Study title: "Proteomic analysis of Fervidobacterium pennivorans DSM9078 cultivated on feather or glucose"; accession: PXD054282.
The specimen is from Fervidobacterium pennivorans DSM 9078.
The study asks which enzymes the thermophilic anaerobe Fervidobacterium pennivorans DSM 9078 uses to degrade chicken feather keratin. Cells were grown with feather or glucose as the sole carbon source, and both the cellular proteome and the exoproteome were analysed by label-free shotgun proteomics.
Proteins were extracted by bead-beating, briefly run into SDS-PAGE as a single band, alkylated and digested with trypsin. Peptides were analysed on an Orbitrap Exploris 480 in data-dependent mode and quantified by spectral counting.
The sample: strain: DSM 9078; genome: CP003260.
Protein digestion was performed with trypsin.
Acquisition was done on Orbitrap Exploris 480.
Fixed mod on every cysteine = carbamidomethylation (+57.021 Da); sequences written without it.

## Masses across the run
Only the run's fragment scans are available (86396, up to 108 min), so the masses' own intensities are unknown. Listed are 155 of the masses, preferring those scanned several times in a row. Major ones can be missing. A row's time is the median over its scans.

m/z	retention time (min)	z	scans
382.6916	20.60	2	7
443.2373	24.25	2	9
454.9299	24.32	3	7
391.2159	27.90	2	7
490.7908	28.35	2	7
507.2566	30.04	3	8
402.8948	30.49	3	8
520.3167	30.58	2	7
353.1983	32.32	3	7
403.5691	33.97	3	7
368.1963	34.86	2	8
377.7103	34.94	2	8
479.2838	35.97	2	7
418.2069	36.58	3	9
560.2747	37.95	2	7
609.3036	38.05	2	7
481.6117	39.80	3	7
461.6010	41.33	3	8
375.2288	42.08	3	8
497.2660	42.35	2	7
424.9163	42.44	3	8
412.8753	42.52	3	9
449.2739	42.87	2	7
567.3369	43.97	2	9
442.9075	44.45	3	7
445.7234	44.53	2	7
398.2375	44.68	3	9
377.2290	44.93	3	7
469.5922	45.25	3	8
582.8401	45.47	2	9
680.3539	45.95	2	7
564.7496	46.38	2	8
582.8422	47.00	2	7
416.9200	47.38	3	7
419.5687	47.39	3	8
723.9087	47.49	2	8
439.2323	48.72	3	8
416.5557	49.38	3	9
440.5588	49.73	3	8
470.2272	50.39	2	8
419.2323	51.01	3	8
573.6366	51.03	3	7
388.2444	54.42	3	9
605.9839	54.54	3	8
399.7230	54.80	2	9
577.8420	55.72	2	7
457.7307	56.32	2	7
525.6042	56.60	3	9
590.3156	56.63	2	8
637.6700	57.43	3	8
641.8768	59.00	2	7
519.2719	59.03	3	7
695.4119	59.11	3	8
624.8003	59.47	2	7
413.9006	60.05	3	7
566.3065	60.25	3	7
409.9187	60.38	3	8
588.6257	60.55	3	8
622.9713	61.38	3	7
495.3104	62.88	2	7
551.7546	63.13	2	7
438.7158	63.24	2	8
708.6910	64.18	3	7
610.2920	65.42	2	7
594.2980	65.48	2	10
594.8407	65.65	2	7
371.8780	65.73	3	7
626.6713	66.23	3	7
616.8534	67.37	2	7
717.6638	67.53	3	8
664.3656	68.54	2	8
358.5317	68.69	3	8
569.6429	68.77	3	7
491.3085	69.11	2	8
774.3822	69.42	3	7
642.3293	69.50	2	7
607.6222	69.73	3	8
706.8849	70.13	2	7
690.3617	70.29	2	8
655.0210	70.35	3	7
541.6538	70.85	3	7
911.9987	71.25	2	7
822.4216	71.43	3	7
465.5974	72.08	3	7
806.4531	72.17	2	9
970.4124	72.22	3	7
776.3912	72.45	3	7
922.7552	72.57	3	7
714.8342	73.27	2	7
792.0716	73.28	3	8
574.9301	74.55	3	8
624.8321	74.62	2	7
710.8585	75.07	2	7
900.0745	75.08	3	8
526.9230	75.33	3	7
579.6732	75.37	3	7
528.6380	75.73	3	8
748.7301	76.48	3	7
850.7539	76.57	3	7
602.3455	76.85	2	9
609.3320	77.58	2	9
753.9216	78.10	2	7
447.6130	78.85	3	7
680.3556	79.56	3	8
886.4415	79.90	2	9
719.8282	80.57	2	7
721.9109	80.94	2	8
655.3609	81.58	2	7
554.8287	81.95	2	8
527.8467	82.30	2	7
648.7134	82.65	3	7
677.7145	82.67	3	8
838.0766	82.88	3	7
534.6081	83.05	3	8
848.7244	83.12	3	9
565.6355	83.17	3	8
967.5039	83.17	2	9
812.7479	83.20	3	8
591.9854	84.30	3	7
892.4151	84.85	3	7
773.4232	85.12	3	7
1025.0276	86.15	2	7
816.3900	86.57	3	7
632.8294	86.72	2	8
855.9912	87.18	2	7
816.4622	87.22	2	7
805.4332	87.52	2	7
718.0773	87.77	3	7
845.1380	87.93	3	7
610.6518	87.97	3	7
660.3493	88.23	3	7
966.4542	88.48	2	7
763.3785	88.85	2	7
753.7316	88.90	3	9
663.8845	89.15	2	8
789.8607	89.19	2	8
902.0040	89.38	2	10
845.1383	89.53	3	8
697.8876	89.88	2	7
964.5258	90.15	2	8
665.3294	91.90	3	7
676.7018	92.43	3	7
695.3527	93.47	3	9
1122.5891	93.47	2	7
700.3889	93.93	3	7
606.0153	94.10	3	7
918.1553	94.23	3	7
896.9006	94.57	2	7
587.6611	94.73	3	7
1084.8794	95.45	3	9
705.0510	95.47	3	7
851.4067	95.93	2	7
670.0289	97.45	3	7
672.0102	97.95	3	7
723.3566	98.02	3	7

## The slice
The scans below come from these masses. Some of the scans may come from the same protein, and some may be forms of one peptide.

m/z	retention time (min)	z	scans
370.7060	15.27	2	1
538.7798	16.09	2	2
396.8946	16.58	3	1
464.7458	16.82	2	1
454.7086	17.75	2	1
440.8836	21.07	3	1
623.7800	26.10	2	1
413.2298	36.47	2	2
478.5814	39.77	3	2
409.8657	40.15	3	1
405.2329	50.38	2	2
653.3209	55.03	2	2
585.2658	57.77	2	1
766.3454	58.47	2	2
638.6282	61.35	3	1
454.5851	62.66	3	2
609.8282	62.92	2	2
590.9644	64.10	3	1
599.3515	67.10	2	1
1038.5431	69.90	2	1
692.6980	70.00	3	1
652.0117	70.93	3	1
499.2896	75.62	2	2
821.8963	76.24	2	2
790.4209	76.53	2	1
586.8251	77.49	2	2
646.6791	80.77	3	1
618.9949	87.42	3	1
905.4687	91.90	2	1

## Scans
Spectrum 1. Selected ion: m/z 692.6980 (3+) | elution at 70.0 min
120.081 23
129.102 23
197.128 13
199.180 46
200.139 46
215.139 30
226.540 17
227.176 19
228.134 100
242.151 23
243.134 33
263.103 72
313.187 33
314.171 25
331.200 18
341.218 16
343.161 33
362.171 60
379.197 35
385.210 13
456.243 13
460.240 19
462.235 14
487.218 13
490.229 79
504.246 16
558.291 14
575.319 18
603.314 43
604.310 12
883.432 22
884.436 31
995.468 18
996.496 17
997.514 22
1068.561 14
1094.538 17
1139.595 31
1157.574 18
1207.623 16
Fragment matches: y1-H2O (129.102), a2 (199.180), b2 (227.176), y4 (460.240), y10 2+ (604.310), y8 (995.468), y9 (1094.538), y10 (1207.623)
Matches:
1) LLEEIDGVIVYDKEPESK	good
Source protein: UDP-N-acetylmuramoyl-tripeptide--D-alanyl-D-alanine ligase (Ferpe_0510, H9UAV5)

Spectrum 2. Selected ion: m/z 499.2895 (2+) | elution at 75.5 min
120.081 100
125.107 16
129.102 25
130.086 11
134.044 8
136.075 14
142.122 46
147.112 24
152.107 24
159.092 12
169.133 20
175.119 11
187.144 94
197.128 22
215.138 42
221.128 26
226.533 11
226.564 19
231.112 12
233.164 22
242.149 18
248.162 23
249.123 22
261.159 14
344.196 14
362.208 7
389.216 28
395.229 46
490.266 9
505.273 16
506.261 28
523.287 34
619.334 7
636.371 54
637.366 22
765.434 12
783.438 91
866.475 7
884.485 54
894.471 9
Fragment matches: F immonium (120.081), y1-H2O (129.102), y1-NH3 (130.086), y1 (147.112), a2 (187.144), b2-H2O (197.128), b2 (215.138), int TF-CO (221.128), int TF-H2O (231.112), int FL-CO (233.164), int LQ (242.149), y2 (248.162), int TF (249.123), int FL (261.159), b3-H2O (344.196), b3 (362.208), int FLQ (389.216), y3 (395.229), int TFLQ (490.266), y4-H2O (505.273), y4-NH3 (506.261), y4 (523.287), y5 (636.371), y6-H2O (765.434), y6 (783.438), y7-H2O (866.475), y7 (884.485)
Matches:
1) LTFLQFTK	firm
Source protein: Na+/H+ antiporter NhaD-like permease (Ferpe_0768, H9UBJ2)

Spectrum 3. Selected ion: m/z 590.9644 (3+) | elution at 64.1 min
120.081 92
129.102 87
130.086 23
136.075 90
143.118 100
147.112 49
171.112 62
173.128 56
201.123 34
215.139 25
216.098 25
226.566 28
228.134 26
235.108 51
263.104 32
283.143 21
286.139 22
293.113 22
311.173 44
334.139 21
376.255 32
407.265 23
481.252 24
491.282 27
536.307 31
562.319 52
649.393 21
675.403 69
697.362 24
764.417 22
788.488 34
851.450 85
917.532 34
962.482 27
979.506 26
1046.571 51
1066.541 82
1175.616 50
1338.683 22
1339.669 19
Fragment matches: F immonium (120.081), y1-H2O (129.102), y1-NH3 (130.086), Y immonium (136.075), a2 (143.118), y1 (147.112), b2 (171.112), int DF-CO (235.108), int DF (263.104), b3 (286.139), int YE (293.113), int ADF (334.139), y3 (376.255), y4 (491.282), y5 (562.319), y6 (675.403), y7 (788.488), y8 (917.532), y9 (1046.571), y10 (1175.616), y11 (1338.683)
Matches:
1) VADFYEEEILADTKK	firm
Source protein: Type II secretory pathway, component PulF (Ferpe_1670, H9UDY5)
Probable co-eluting peptide: ISQSDIEFLK [z=2] - b2 (201.123), y3 (407.265), y4 (536.307), y5 (649.393), y6 (764.417), y7 (851.450), y8 (979.506), y9 (1066.541)

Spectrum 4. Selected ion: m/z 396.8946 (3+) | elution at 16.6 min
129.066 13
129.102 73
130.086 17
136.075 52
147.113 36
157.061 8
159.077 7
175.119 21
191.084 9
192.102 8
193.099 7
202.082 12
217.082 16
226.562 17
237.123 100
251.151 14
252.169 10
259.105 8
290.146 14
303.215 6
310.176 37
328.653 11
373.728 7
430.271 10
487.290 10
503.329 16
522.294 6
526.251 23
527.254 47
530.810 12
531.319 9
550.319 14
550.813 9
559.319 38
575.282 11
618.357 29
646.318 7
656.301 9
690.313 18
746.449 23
Fragment matches: b2 (129.066), y1 (175.119), y4 2+ (252.169), int GSN (259.105), y2 (303.215), y6 2+ (373.728), y7 2+ (430.271), y8 2+ (487.290), y4 (503.329), y9-NH3 2+ (522.294), y9 2+ (530.810), y10-H2O 2+ (550.319), y10-NH3 2+ (550.813), y10 2+ (559.319), y5 (618.357), y6 (746.449)
Matches:
1) AGSNLKDSLKR	firm
Source protein: Type II secretory pathway, component PulF (Ferpe_1670, H9UDY5)

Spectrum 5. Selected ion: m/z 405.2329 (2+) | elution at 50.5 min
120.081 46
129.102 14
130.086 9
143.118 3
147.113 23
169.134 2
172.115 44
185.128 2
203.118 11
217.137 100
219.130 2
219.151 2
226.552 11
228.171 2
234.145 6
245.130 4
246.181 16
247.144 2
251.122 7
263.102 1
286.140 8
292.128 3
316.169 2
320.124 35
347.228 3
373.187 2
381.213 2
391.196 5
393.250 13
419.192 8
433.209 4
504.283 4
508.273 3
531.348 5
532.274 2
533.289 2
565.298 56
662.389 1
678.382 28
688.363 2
Fragment matches: F immonium (120.081), y1-H2O (129.102), y1-NH3 (130.086), y1 (147.113), y2 (234.145), a2 (251.122), int MAI (316.169), y3 (347.228), y5 (531.348), y6 (662.389)
Matches:
1) FMAIISK	firm
Source protein: Type II secretory pathway, component PulF (Ferpe_1670, H9UDY5)
Probable co-eluting peptide: MIGDFVK [z=2] - b2 (245.130), y2 (246.181), y3 (393.250), y4 (508.273), y5 (565.298), y6 (678.382)

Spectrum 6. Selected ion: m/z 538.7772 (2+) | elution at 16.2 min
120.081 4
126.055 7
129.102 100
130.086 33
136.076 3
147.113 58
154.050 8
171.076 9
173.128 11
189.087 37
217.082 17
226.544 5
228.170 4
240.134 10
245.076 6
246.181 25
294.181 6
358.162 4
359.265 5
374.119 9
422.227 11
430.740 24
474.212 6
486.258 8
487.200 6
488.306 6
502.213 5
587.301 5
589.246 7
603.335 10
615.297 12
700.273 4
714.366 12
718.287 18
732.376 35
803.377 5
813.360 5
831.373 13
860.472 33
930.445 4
Fragment matches: y1-H2O (129.102), y1-NH3 (130.086), y1 (147.113), a2 (189.087), b2 (217.082), y2-H2O (228.170), int ED (245.076), y2 (246.181), int DEI (358.162), y3 (359.265), int EDE (374.119), y7-NH3 2+ (422.227), y7 2+ (430.740), y8-H2O 2+ (486.258), int EDEI (487.200), y4 (488.306), int EKED (502.213), b5 (589.246), y5 (603.335), b6-H2O (700.273), y6-H2O (714.366), b6 (718.287), y6 (732.376), a7 (803.377), b7-H2O (813.360), b7 (831.373), y7 (860.472), b8 (930.445)
Matches:
1) SEKEDEIVK	firm
Source protein: UDP-N-acetylmuramoyl-tripeptide--D-alanyl-D-alanine ligase (Ferpe_0510, H9UAV5)

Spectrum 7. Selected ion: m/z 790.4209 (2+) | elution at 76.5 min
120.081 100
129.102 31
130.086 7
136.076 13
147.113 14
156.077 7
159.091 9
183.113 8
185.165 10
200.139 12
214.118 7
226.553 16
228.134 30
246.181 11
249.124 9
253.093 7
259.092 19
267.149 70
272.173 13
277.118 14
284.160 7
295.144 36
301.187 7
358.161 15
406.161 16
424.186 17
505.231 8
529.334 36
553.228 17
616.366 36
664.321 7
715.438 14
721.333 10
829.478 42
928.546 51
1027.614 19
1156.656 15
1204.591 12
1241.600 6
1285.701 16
Fragment matches: F immonium (120.081), y1-H2O (129.102), y1-NH3 (130.086), y1 (147.113), int VN (214.118), y2 (246.181), int FE-CO (249.124), int EE (259.092), a2 (267.149), int FE (277.118), int VSP (284.160), b2 (295.144), int EEV (358.161), int FEE (406.161), b3 (424.186), int FEEV (505.231), y5 (529.334), b4 (553.228), y6 (616.366), y7 (715.438), y8 (829.478), y9 (928.546), y10 (1027.614), y11 (1156.656), y12 (1285.701)
Matches:
1) FFEEVVNVSPSVVK	firm
Source protein: Uncharacterized protein (ENU12_03905, A0A172T1K4)

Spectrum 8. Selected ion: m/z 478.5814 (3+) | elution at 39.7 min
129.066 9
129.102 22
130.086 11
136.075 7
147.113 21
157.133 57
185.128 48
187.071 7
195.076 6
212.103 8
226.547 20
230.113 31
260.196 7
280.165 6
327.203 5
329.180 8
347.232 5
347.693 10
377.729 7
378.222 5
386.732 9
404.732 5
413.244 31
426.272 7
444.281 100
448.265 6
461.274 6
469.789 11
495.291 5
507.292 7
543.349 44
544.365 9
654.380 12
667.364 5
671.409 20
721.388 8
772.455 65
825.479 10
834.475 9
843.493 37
Fragment matches: b2 (129.066), y1-H2O (129.102), y1-NH3 (130.086), y1 (147.113), a3 (230.113), y4 (507.292), y6 (721.388), y7 (834.475)
Matches:
1) AGEEGGVLDVTMKK	good
Source protein: Type II secretory pathway, component PulF (Ferpe_1670, H9UDY5)
Probable co-eluting peptide: LATQVPSIK [z=2] - b2 (185.128), y2 (260.196), y4 (444.281), y5 (543.349), y6 (671.409), y7 (772.455), y8 (843.493)

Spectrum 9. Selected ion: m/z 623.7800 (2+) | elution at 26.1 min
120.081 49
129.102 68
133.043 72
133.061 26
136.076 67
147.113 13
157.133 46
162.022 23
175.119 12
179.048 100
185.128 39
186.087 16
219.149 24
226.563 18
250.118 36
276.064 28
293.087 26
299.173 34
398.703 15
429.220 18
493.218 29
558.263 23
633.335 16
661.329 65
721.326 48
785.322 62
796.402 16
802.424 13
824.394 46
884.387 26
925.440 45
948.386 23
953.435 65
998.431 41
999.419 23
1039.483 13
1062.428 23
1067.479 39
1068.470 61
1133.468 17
Fragment matches: Y immonium (136.076), a2 (157.133), y1 (175.119), b2 (185.128), b3 (299.173), y4-CH4SO (429.220), y4 (493.218), y5-CH4SO (558.263), y6-CH4SO (721.326), y6 (785.322), y7-CH4SO (884.387), y7 (948.386), y8-CH4SO (998.431), y8 (1062.428), y9 (1133.468)
Matches:
1) IANYYEGM[Oxidation]NR	firm
Source protein: Type II secretory pathway, component PulF (Ferpe_1670, H9UDY5)

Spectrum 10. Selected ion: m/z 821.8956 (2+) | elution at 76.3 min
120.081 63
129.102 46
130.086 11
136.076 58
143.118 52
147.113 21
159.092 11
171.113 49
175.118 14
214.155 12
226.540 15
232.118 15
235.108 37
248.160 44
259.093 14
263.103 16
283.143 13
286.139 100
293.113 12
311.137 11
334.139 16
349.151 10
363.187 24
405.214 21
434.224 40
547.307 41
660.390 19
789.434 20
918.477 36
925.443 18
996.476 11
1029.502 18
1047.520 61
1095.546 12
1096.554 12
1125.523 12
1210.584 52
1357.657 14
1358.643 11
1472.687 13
Relative to scan 3, this peptide measures about 128.09 Da lighter. Recurring here: scan 3's b2, b3 and y1. Shifted by that mass: that scan's y3 to 248.160 (y2 here), y4 to 363.187 (y3 here), y5 to 434.224 (y4 here), y6 to 547.307 (y5 here), y7 to 660.390 (y6 here).
Fragment matches: F immonium (120.081), y1-H2O (129.102), y1-NH3 (130.086), Y immonium (136.076), a2 (143.118), y1 (147.113), b2 (171.113), int DF-CO (235.108), y2 (248.160), int EE (259.093), int DF (263.103), int FY-CO (283.143), b3 (286.139), int YE (293.113), int FY (311.137), int ADF (334.139), y3 (363.187), y4 (434.224), y5 (547.307), y6 (660.390), y7 (789.434), y8 (918.477), y9-H2O (1029.502), y9 (1047.520), y10 (1210.584), y11 (1357.657), y12 (1472.687)
Matches:
1) VADFYEEEILADTK	firm
Source protein: Type II secretory pathway, component PulF (Ferpe_1670, H9UDY5)

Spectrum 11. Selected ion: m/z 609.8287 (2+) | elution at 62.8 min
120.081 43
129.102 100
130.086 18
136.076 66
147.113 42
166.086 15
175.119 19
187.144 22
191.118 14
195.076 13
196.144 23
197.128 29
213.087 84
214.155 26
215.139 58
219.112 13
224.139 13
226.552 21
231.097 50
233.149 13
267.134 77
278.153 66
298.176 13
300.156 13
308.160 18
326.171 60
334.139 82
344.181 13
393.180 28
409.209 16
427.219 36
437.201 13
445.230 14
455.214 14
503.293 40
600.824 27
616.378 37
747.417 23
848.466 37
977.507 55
Fragment matches: y1 (175.119), a2 (214.155), b2-H2O (224.139), int LET-H2O (326.171), int LET (344.181), b4-NH3 (455.214), y5 (503.293), prec-H2O 2+ (600.824), y6 (616.378), y7 (747.417), y8 (848.466), y9 (977.507)
Matches:
1) QLETMISAGLR	firm
Source protein: Type II secretory pathway, component PulF (Ferpe_1670, H9UDY5)

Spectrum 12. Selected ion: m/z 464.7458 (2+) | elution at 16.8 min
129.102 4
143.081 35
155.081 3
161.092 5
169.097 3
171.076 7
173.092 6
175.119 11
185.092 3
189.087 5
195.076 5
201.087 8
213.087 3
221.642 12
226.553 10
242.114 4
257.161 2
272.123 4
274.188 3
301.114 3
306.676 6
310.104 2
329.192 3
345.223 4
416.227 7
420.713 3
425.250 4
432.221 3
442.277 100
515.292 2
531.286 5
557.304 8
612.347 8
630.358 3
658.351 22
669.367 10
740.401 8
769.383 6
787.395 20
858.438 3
Fragment matches: a2 (161.092), b2-H2O (171.076), y1 (175.119), b2 (189.087), b3-H2O (242.114), y6 2+ (306.676), y3 (329.192), y4 (416.227), y5 (515.292), y6 (612.347), y7 (669.367), y8 (740.401)
Matches:
1) TSAGPVSPGR	firm
Source protein: Type II secretory pathway, component PulF (Ferpe_1670, H9UDY5)

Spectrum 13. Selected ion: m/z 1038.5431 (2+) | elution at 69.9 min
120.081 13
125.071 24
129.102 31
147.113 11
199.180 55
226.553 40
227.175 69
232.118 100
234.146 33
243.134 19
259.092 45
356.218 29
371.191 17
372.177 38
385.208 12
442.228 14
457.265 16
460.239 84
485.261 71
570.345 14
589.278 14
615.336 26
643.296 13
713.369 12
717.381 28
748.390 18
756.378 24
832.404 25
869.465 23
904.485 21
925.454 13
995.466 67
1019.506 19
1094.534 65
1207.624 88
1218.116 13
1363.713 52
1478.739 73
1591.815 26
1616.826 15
Same neutral mass as scan 1, in a different charge state and at about the same time. Recurring here: that scan's b2, y4, y8, y9 and y10.
Fragment matches: y1-H2O (129.102), y1 (147.113), a2 (199.180), b2 (227.175), y2 (234.146), int LE (243.134), int EE (259.092), b3 (356.218), int LEE (372.177), int IDGV (385.208), y4-H2O (442.228), a4 (457.265), y4 (460.239), b4 (485.261), y5 (589.278), b6 (713.369), y6 (717.381), y7 (832.404), b8 (869.465), y16 2+ (925.454), y8 (995.466), y9 (1094.534), y10 (1207.624), y12 (1363.713), y13 (1478.739), y14 (1591.815), b14 (1616.826)
Matches:
1) LLEEIDGVIVYDKEPESK	firm
Source protein: UDP-N-acetylmuramoyl-tripeptide--D-alanyl-D-alanine ligase (Ferpe_0510, H9UAV5)

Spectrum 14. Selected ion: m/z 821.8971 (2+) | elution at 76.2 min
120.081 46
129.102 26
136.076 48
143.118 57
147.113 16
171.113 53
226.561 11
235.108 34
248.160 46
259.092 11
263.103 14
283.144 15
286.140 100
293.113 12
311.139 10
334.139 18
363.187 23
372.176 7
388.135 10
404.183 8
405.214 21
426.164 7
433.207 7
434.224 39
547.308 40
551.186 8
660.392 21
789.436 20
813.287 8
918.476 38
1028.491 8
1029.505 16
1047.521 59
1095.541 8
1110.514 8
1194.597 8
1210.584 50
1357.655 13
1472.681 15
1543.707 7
Same precursor as scan 10 and at about the same time. Shared peaks include that scan's y5, y6, y7, y8, y9, y10, y11 and y12.
Fragment matches: F immonium (120.081), y1-H2O (129.102), Y immonium (136.076), a2 (143.118), y1 (147.113), b2 (171.113), int DF-CO (235.108), y2 (248.160), int EE (259.092), int DF (263.103), int FY-CO (283.144), b3 (286.140), int YE (293.113), int FY (311.139), int ADF (334.139), y3 (363.187), int EEI (372.176), int EEE (388.135), a4 (405.214), int DFY (426.164), b4 (433.207), y4 (434.224), y5 (547.308), y6 (660.392), y7 (789.436), y8 (918.476), y9-H2O (1029.505), y9 (1047.521), y10 (1210.584), y11 (1357.655), y12 (1472.681), y13 (1543.707)
Matches:
1) VADFYEEEILADTK	firm
Source protein: Type II secretory pathway, component PulF (Ferpe_1670, H9UDY5)

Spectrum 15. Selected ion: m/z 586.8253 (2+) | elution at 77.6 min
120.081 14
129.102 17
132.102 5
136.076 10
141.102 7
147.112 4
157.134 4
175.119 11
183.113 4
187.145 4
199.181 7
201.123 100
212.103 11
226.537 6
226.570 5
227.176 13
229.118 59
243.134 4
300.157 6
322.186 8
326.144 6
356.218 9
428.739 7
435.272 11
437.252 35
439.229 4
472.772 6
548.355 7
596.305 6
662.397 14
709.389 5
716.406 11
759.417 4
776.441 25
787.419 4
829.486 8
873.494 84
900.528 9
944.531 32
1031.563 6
Fragment matches: F immonium (120.081), y1 (175.119), int LL-CO (199.181), a2 (201.123), int PN (212.103), int LL (227.176), b2 (229.118), b3 (300.157), y2 (322.186), int PNN (326.144), y7-NH3 2+ (428.739), y3 (435.272), y7 2+ (437.252), int PNNL (439.229), y8 2+ (472.772), y4 (548.355), y5 (662.397), y6-NH3 (759.417), y6 (776.441), y7 (873.494), y8 (944.531)
Matches:
1) DIAPNNLLFR	firm
Source protein: UDP-N-acetylmuramoyl-tripeptide--D-alanyl-D-alanine ligase (Ferpe_0510, H9UAV5)

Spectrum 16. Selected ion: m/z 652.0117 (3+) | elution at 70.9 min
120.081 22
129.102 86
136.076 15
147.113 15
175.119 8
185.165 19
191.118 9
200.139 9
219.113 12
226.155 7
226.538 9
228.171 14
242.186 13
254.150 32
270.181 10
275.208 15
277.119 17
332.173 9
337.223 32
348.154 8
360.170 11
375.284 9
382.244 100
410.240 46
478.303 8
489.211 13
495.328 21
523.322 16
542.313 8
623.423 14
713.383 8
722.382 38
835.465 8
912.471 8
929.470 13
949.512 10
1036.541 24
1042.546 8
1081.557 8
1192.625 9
Fragment matches: F immonium (120.081), y1-H2O (129.102), y1 (147.113), a2 (185.165), y2 (275.208), y16-NH3 2+ (912.471), y9 (1081.557)
Matches:
1) LVDAIM[Oxidation]TLSEQEVFSKK	tentative
Source protein: Type II secretory pathway, component PulF (Ferpe_1670, H9UDY5), if the peptide is right

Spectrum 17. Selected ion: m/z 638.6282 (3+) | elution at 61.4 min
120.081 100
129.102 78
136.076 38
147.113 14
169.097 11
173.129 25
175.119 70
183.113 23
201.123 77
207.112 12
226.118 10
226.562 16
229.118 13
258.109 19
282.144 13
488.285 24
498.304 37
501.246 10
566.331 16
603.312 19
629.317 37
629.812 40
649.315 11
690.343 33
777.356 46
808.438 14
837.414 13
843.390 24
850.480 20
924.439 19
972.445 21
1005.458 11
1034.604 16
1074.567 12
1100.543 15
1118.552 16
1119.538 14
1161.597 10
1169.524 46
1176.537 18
Fragment matches: F immonium (120.081), y1 (175.119), a2 (201.123), b2 (229.118), int AAD (258.109), b3-H2O (282.144), y4 (488.285), y5 (603.312), y12 2+ (649.315), y6 (690.343), y7 (837.414), y16 2+ (843.390), y8 (924.439), y11 (1169.524)
Matches:
1) EVAADMKGGMSFSDALER	firm
Source protein: Type II secretory pathway, component PulF (Ferpe_1670, H9UDY5)

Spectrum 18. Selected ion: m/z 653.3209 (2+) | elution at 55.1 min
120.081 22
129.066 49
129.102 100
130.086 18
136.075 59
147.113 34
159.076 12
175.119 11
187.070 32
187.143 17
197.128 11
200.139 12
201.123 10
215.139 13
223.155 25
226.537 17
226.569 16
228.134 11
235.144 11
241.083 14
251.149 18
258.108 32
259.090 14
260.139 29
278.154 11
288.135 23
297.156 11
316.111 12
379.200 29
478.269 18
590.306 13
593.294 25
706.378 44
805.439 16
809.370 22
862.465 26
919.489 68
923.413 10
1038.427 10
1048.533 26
Compared with scan 8, the neutral mass is about 128.10 Da lighter. Shared peaks include that scan's b2 and y1. Moved by the same mass: that scan's y4 to 379.200 (y3 here), y6 to 593.294 (y5 here), y7 to 706.378 (y6 here).
Fragment matches: b2 (129.066), y1-H2O (129.102), y1-NH3 (130.086), y1 (147.113), int GE-CO (159.076), int GE (187.070), int VT (201.123), int EE-H2O (241.083), b3 (258.108), int EE (259.090), y2 (278.154), int GEE (316.111), y3 (379.200), y4 (478.269), y5 (593.294), y6 (706.378), y7 (805.439), y8 (862.465), y9 (919.489), y10 (1048.533)
Matches:
1) AGEEGGVLDVTMK	firm
Source protein: Type II secretory pathway, component PulF (Ferpe_1670, H9UDY5)

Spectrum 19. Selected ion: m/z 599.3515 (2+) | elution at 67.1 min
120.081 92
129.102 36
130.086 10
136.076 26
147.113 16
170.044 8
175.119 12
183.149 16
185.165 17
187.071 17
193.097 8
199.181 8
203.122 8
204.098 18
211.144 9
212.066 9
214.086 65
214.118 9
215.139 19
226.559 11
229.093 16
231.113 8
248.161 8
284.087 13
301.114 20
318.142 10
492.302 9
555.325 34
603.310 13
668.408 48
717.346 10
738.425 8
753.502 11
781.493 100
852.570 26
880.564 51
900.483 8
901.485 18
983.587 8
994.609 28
Fragment matches: y1-H2O (129.102), y1-NH3 (130.086), y1 (147.113), y2 (248.161), y5 (555.325)
Matches:
1) KSSILNHGITK	fair
Source protein: PHP domain-containing protein (ENT78_08520, A0A7V4KEF3), if the peptide is right

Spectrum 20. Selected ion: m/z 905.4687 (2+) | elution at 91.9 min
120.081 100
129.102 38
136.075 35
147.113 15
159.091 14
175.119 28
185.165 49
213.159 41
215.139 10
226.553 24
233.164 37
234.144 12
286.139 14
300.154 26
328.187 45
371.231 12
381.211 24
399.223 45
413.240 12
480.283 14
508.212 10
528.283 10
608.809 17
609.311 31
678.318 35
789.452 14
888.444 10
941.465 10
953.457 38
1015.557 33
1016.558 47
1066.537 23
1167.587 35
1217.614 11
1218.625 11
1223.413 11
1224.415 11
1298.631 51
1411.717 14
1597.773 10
Fragment matches: F immonium (120.081), y1-H2O (129.102), y1 (147.113), a2 (185.165), b2 (213.159), int TL (215.139), y2 (234.144), int VDA (286.139), int DAI (300.154), b3 (328.187), a4 (371.231), y3 (381.211), b4 (399.223), y4 (480.283), y8 (953.457), y9 (1066.537), y10 (1167.587), y11 (1298.631), y12 (1411.717), y14 (1597.773)
Matches:
1) LVDAIMTLSEQEVFSK	firm
Source protein: Type II secretory pathway, component PulF (Ferpe_1670, H9UDY5)

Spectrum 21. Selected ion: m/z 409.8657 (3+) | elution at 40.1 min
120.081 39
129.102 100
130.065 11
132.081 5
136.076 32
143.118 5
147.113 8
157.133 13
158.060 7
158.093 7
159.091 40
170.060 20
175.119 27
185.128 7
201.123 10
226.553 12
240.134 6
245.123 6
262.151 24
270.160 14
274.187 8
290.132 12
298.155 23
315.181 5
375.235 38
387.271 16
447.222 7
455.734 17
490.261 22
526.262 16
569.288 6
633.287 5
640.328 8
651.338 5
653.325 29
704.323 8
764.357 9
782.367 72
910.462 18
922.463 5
Fragment matches: Y immonium (136.076), y1-NH3 (158.093), W immonium (159.091), y1 (175.119), int LS (201.123), y2-NH3 (245.123), y2 (262.151), a2 (290.132), int WK (315.181), y3 (375.235), y7-NH3 2+ (447.222), y7 2+ (455.734), y4 (490.261), y5 (653.325), y6-H2O (764.357), y6 (782.367), y7 (910.462)
Matches:
1) MWKEYDLSR	firm
Source protein: Uncharacterized protein (ENU12_03905, A0A172T1K4)

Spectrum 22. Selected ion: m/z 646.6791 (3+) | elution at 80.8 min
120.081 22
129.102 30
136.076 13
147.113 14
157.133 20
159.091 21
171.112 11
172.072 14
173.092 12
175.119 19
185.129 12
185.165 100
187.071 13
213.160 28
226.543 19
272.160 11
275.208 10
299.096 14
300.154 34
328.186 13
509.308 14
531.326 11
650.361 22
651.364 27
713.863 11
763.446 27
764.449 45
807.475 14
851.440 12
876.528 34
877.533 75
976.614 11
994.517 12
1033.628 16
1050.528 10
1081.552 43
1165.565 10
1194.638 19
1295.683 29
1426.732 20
Against scan 20, the neutral mass is about 128.09 Da heavier. Recurring here: that scan's b2, b3 and y1. Moved by the same mass: scan 20's y3 to 509.308 (y4 here), y8 to 1081.552 (y9 here), y9 to 1194.638 (y10 here), y10 to 1295.683 (y11 here), y11 to 1426.732 (y12 here).
Fragment matches: F immonium (120.081), y1-H2O (129.102), y1 (147.113), a2 (185.165), b2 (213.160), y2 (275.208), int DAI (300.154), b3 (328.186), y4 (509.308), y12 2+ (713.863), y8 (994.517), y9 (1081.552), y10 (1194.638), y11 (1295.683), y12 (1426.732)
Matches:
1) LVDAIMTLSEQEVFSKK	firm
Source protein: Type II secretory pathway, component PulF (Ferpe_1670, H9UDY5)

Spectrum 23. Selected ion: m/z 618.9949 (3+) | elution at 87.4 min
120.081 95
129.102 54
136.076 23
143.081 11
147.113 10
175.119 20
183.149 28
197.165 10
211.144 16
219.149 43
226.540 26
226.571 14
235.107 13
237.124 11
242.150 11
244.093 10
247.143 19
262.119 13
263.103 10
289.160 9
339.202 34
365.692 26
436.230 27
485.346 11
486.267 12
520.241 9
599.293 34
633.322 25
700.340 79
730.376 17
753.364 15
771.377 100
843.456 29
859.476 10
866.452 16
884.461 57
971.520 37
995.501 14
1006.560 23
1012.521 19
Fragment matches: F immonium (120.081), Y immonium (136.076), y1 (175.119), int PL-CO (183.149), int PL (211.144), int DF-CO (235.107), int LQ (242.150), int FN (262.119), int DF (263.103), y2 (289.160), b3-H2O (339.202), b6 2+ (365.692), y3 (436.230), b8 2+ (486.267), int KDFE (520.241), y4 (599.293), b5 (633.322), y5 (700.340), b6 (730.376), y6-H2O (753.364), y6 (771.377), b7 (843.456), y7-H2O (866.452), y7 (884.461), b8 (971.520), y8-NH3 (995.501), y8 (1012.521)
Matches:
1) LKDFEPLQIATYFNR	firm
Source protein: Uncharacterized protein (ENU12_03905, A0A172T1K4)

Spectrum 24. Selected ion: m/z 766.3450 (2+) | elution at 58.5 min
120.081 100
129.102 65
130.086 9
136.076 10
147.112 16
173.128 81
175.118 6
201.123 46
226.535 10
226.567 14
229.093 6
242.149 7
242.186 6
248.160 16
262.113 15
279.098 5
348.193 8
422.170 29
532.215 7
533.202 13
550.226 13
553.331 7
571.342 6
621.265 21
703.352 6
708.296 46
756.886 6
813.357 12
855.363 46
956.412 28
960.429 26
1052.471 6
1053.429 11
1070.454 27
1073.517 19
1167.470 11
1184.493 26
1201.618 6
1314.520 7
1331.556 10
Fragment matches: F immonium (120.081), y1-H2O (129.102), y1-NH3 (130.086), y1 (147.112), a2 (173.128), b2 (201.123), int NN (229.093), b3 (348.193), y3 (422.170), y4-H2O (532.215), y4-NH3 (533.202), y4 (550.226), y5 (621.265), y6 (708.296), y7 (855.363), y8 (956.412), y9-NH3 (1053.429), y9 (1070.454), y10-NH3 (1167.470), y10 (1184.493), y11 (1331.556)
Matches:
1) SLFNNTFSAQCDK	firm
Source protein: Uncharacterized protein (ENU12_03905, A0A172T1K4)

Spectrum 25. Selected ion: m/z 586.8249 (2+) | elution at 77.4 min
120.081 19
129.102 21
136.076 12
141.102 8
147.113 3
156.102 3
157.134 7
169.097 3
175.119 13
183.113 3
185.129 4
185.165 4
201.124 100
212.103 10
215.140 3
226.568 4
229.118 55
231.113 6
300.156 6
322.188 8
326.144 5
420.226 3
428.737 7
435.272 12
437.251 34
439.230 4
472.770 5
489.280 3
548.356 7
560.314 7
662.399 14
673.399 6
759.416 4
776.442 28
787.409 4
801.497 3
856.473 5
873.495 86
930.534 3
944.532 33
Same precursor as scan 15 and at about the same time. Recurring here: scan 15's y3, y4, y5, y6, y7, y7 2+, y8 and y8 2+.
Fragment matches: F immonium (120.081), int AP-CO (141.102), int IA-CO (157.134), int AP (169.097), y1 (175.119), int IA (185.129), a2 (201.124), int PN (212.103), b2 (229.118), b3 (300.156), y2 (322.188), int PNN (326.144), y7-NH3 2+ (428.737), y3 (435.272), y7 2+ (437.251), int PNNL (439.230), y8 2+ (472.770), y4 (548.356), y5 (662.399), y6-NH3 (759.416), y6 (776.442), y7-NH3 (856.473), y7 (873.495), y8 (944.532)
Matches:
1) DIAPNNLLFR	firm
Source protein: UDP-N-acetylmuramoyl-tripeptide--D-alanyl-D-alanine ligase (Ferpe_0510, H9UAV5)

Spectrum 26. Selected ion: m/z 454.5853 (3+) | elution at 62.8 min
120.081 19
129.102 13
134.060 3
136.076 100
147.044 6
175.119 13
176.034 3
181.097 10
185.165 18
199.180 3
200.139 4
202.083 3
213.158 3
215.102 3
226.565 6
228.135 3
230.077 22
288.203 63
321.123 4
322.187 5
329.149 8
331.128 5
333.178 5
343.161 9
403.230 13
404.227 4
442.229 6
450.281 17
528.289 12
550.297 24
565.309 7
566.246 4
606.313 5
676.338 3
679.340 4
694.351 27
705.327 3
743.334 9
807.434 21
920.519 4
Fragment matches: F immonium (120.081), y1-H2O (129.102), a2 (185.165), b2 (213.158), int DNL (343.161), b4 (442.229), y3 (450.281), y4 (565.309), y5-H2O (676.338), y5 (694.351), y6 (807.434), y7 (920.519)
Matches:
1) IVDNLIEDFRK	firm
Source protein: Uncharacterized protein (ENU12_03905, A0A172T1K4)

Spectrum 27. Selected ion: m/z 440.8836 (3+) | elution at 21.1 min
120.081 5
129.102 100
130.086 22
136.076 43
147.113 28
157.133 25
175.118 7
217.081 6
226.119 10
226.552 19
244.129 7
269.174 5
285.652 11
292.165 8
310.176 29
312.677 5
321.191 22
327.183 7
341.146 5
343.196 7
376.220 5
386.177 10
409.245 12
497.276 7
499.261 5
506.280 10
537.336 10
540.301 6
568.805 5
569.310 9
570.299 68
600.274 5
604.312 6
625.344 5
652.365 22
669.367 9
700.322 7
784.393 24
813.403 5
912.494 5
Fragment matches: Y immonium (136.076), y1 (175.118), b2 (292.165), y5 (700.322), y6 (813.403)
Matches:
1) YKSEICDHIR	good
Source protein: Uncharacterized protein (ENU12_03905, A0A172T1K4)

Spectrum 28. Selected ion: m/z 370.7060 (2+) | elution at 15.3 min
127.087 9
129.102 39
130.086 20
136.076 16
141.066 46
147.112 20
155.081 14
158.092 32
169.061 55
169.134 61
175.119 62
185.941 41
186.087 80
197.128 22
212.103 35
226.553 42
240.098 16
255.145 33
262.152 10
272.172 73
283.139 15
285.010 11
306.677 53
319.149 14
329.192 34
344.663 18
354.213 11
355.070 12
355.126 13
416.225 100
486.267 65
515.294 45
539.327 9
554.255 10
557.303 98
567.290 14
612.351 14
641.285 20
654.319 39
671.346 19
Relative to scan 12, the neutral mass is about 188.08 Da lighter. The peaks in common include that scan's y1, y3, y4, y5, y6 and y6 2+.
Fragment matches: y1-NH3 (158.092), y1 (175.119), y6 2+ (306.677), y3 (329.192), y4 (416.225), y5 (515.294), y6 (612.351)
Matches:
1) AGPVSPGR	firm
Source protein: Type II secretory pathway, component PulF (Ferpe_1670, H9UDY5)

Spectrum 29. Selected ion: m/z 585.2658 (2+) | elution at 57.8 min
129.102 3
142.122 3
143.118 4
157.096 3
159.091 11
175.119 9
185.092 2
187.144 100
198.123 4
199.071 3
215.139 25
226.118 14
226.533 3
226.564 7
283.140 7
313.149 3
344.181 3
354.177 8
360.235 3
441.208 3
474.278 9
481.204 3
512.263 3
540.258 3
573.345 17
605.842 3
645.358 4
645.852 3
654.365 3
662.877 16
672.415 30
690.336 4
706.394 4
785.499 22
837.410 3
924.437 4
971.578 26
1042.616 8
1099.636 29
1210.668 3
Relative to scan 17, this peptide measures about 744.35 Da lighter. The peaks in common include that scan's y1, y6, y7 and y8.
Fragment matches: y1 (175.119), y6 (690.336), y7 (837.410), y8 (924.437)
Matches:
1) GGMSFSDALER	good
Source protein: Type II secretory pathway, component PulF (Ferpe_1670, H9UDY5)
Probable co-eluting peptide: TLESPQGAWIVVNGKR [z=3] - b2 (215.139), b3 (344.181), y3 (360.235), y4 (474.278), y5 (573.345), y6 (672.415), y7 (785.499), y8 (971.578), y9 (1042.616), y10 (1099.636)

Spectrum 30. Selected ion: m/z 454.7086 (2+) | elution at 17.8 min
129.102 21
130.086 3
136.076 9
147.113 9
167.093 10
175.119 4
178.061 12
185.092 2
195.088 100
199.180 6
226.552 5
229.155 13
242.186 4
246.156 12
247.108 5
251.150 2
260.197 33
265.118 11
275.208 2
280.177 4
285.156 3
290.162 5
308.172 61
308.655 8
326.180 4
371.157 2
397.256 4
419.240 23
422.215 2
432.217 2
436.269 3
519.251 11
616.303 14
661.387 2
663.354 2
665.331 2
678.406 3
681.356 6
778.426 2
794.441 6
Fragment matches: Y immonium (136.076), y1 (175.119), y2 (246.156), a2 (265.118), y6 2+ (308.655), y4 (432.217), y5 (519.251), y6 (616.303)
Matches:
1) EYPSADAR	firm
Source protein: Uncharacterized protein (ENU12_03905, A0A172T1K4)

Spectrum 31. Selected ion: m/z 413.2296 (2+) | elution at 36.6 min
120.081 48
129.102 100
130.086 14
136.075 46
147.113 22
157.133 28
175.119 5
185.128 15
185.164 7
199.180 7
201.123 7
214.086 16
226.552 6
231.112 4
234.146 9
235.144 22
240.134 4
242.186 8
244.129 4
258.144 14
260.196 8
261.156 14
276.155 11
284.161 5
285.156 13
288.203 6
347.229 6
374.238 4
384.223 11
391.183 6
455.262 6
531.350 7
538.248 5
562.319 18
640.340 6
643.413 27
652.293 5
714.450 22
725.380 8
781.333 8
Compared with scan 5, the neutral mass is about 15.99 Da heavier. Shared peaks include scan 5's y1, y2, y3 and y5.
Fragment matches: F immonium (120.081), y1-H2O (129.102), y1-NH3 (130.086), y1 (147.113), b2-CH4SO (231.112), y2 (234.146), y3 (347.229), y5 (531.350)
Matches:
1) FM[Oxidation]AIISK	firm
Source protein: Type II secretory pathway, component PulF (Ferpe_1670, H9UDY5)
Probable co-eluting peptide: ILKVENFDEK [z=3] - y2 (276.155), y3 (391.183), y4 (538.248), y5 (652.293), y6 (781.333)

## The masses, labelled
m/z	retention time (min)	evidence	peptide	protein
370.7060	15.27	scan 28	AGPVSPGR	Type II secretory pathway, component PulF (H9UDY5)
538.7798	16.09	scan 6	SEKEDEIVK	UDP-N-acetylmuramoyl-tripeptide--D-alanyl-D-alanine ligase (H9UAV5)
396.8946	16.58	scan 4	AGSNLKDSLKR	Type II secretory pathway, component PulF (H9UDY5)
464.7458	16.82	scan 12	TSAGPVSPGR	Type II secretory pathway, component PulF (H9UDY5)
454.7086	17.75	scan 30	EYPSADAR	Uncharacterized protein (A0A172T1K4)
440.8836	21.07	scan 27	YKSEICDHIR	Uncharacterized protein (A0A172T1K4)
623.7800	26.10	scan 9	IANYYEGM[Oxidation]NR	Type II secretory pathway, component PulF (H9UDY5)
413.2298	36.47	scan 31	FM[Oxidation]AIISK	Type II secretory pathway, component PulF (H9UDY5)
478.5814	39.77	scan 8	AGEEGGVLDVTMKK	Type II secretory pathway, component PulF (H9UDY5)
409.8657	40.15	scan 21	MWKEYDLSR	Uncharacterized protein (A0A172T1K4)
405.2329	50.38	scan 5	FMAIISK	Type II secretory pathway, component PulF (H9UDY5)
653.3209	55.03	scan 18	AGEEGGVLDVTMK	Type II secretory pathway, component PulF (H9UDY5)
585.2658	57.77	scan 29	GGMSFSDALER	Type II secretory pathway, component PulF (H9UDY5)
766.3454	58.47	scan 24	SLFNNTFSAQCDK	Uncharacterized protein (A0A172T1K4)
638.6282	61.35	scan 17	EVAADMKGGMSFSDALER	Type II secretory pathway, component PulF (H9UDY5)
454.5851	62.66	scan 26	IVDNLIEDFRK	Uncharacterized protein (A0A172T1K4)
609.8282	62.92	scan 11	QLETMISAGLR	Type II secretory pathway, component PulF (H9UDY5)
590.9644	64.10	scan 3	VADFYEEEILADTKK	Type II secretory pathway, component PulF (H9UDY5)
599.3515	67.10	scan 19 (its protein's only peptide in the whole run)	KSSILNHGITK (uncertain)	PHP domain-containing protein (A0A7V4KEF3), if the peptide is right (rests on one peptide)
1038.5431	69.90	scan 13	LLEEIDGVIVYDKEPESK	UDP-N-acetylmuramoyl-tripeptide--D-alanyl-D-alanine ligase (H9UAV5)
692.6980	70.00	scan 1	LLEEIDGVIVYDKEPESK	UDP-N-acetylmuramoyl-tripeptide--D-alanyl-D-alanine ligase (H9UAV5)
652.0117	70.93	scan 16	LVDAIM[Oxidation]TLSEQEVFSKK (uncertain)	Type II secretory pathway, component PulF (H9UDY5), if the peptide is right
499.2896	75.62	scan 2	LTFLQFTK	Na+/H+ antiporter NhaD-like permease (H9UBJ2)
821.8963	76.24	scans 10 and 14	VADFYEEEILADTK	Type II secretory pathway, component PulF (H9UDY5)
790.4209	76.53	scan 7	FFEEVVNVSPSVVK	Uncharacterized protein (A0A172T1K4)
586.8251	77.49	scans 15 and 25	DIAPNNLLFR	UDP-N-acetylmuramoyl-tripeptide--D-alanyl-D-alanine ligase (H9UAV5)
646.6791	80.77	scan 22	LVDAIMTLSEQEVFSKK	Type II secretory pathway, component PulF (H9UDY5)
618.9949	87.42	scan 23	LKDFEPLQIATYFNR	Uncharacterized protein (A0A172T1K4)
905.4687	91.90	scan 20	LVDAIMTLSEQEVFSK	Type II secretory pathway, component PulF (H9UDY5)

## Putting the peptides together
- Scans 1, 6, 13, 15 and 25: 3 peptides of UDP-N-acetylmuramoyl-tripeptide--D-alanyl-D-alanine ligase (Ferpe_0510, H9UAV5). These scans cover residues 353-389 of its 427 residues.
- Scans 3, 4, 5, 8, 9, 10, 11, 12, 14, 17, 18, 20, 22, 28, 29 and 31: 14 peptides of Type II secretory pathway, component PulF (Ferpe_1670, H9UDY5). These scans cover residues 53-62, 84-111, 118-135, 149-172, 312-318, 325-335 and 363-377 of its 414 residues. Scan 16 may belong here too.
- Scans 7, 21, 23, 24, 26, 27 and 30: 7 peptides of Uncharacterized protein (ENU12_03905, A0A172T1K4). These scans cover residues 1-9, 16-28, 76-101, 179-186, 200-213 and 219-228 of its 231 residues.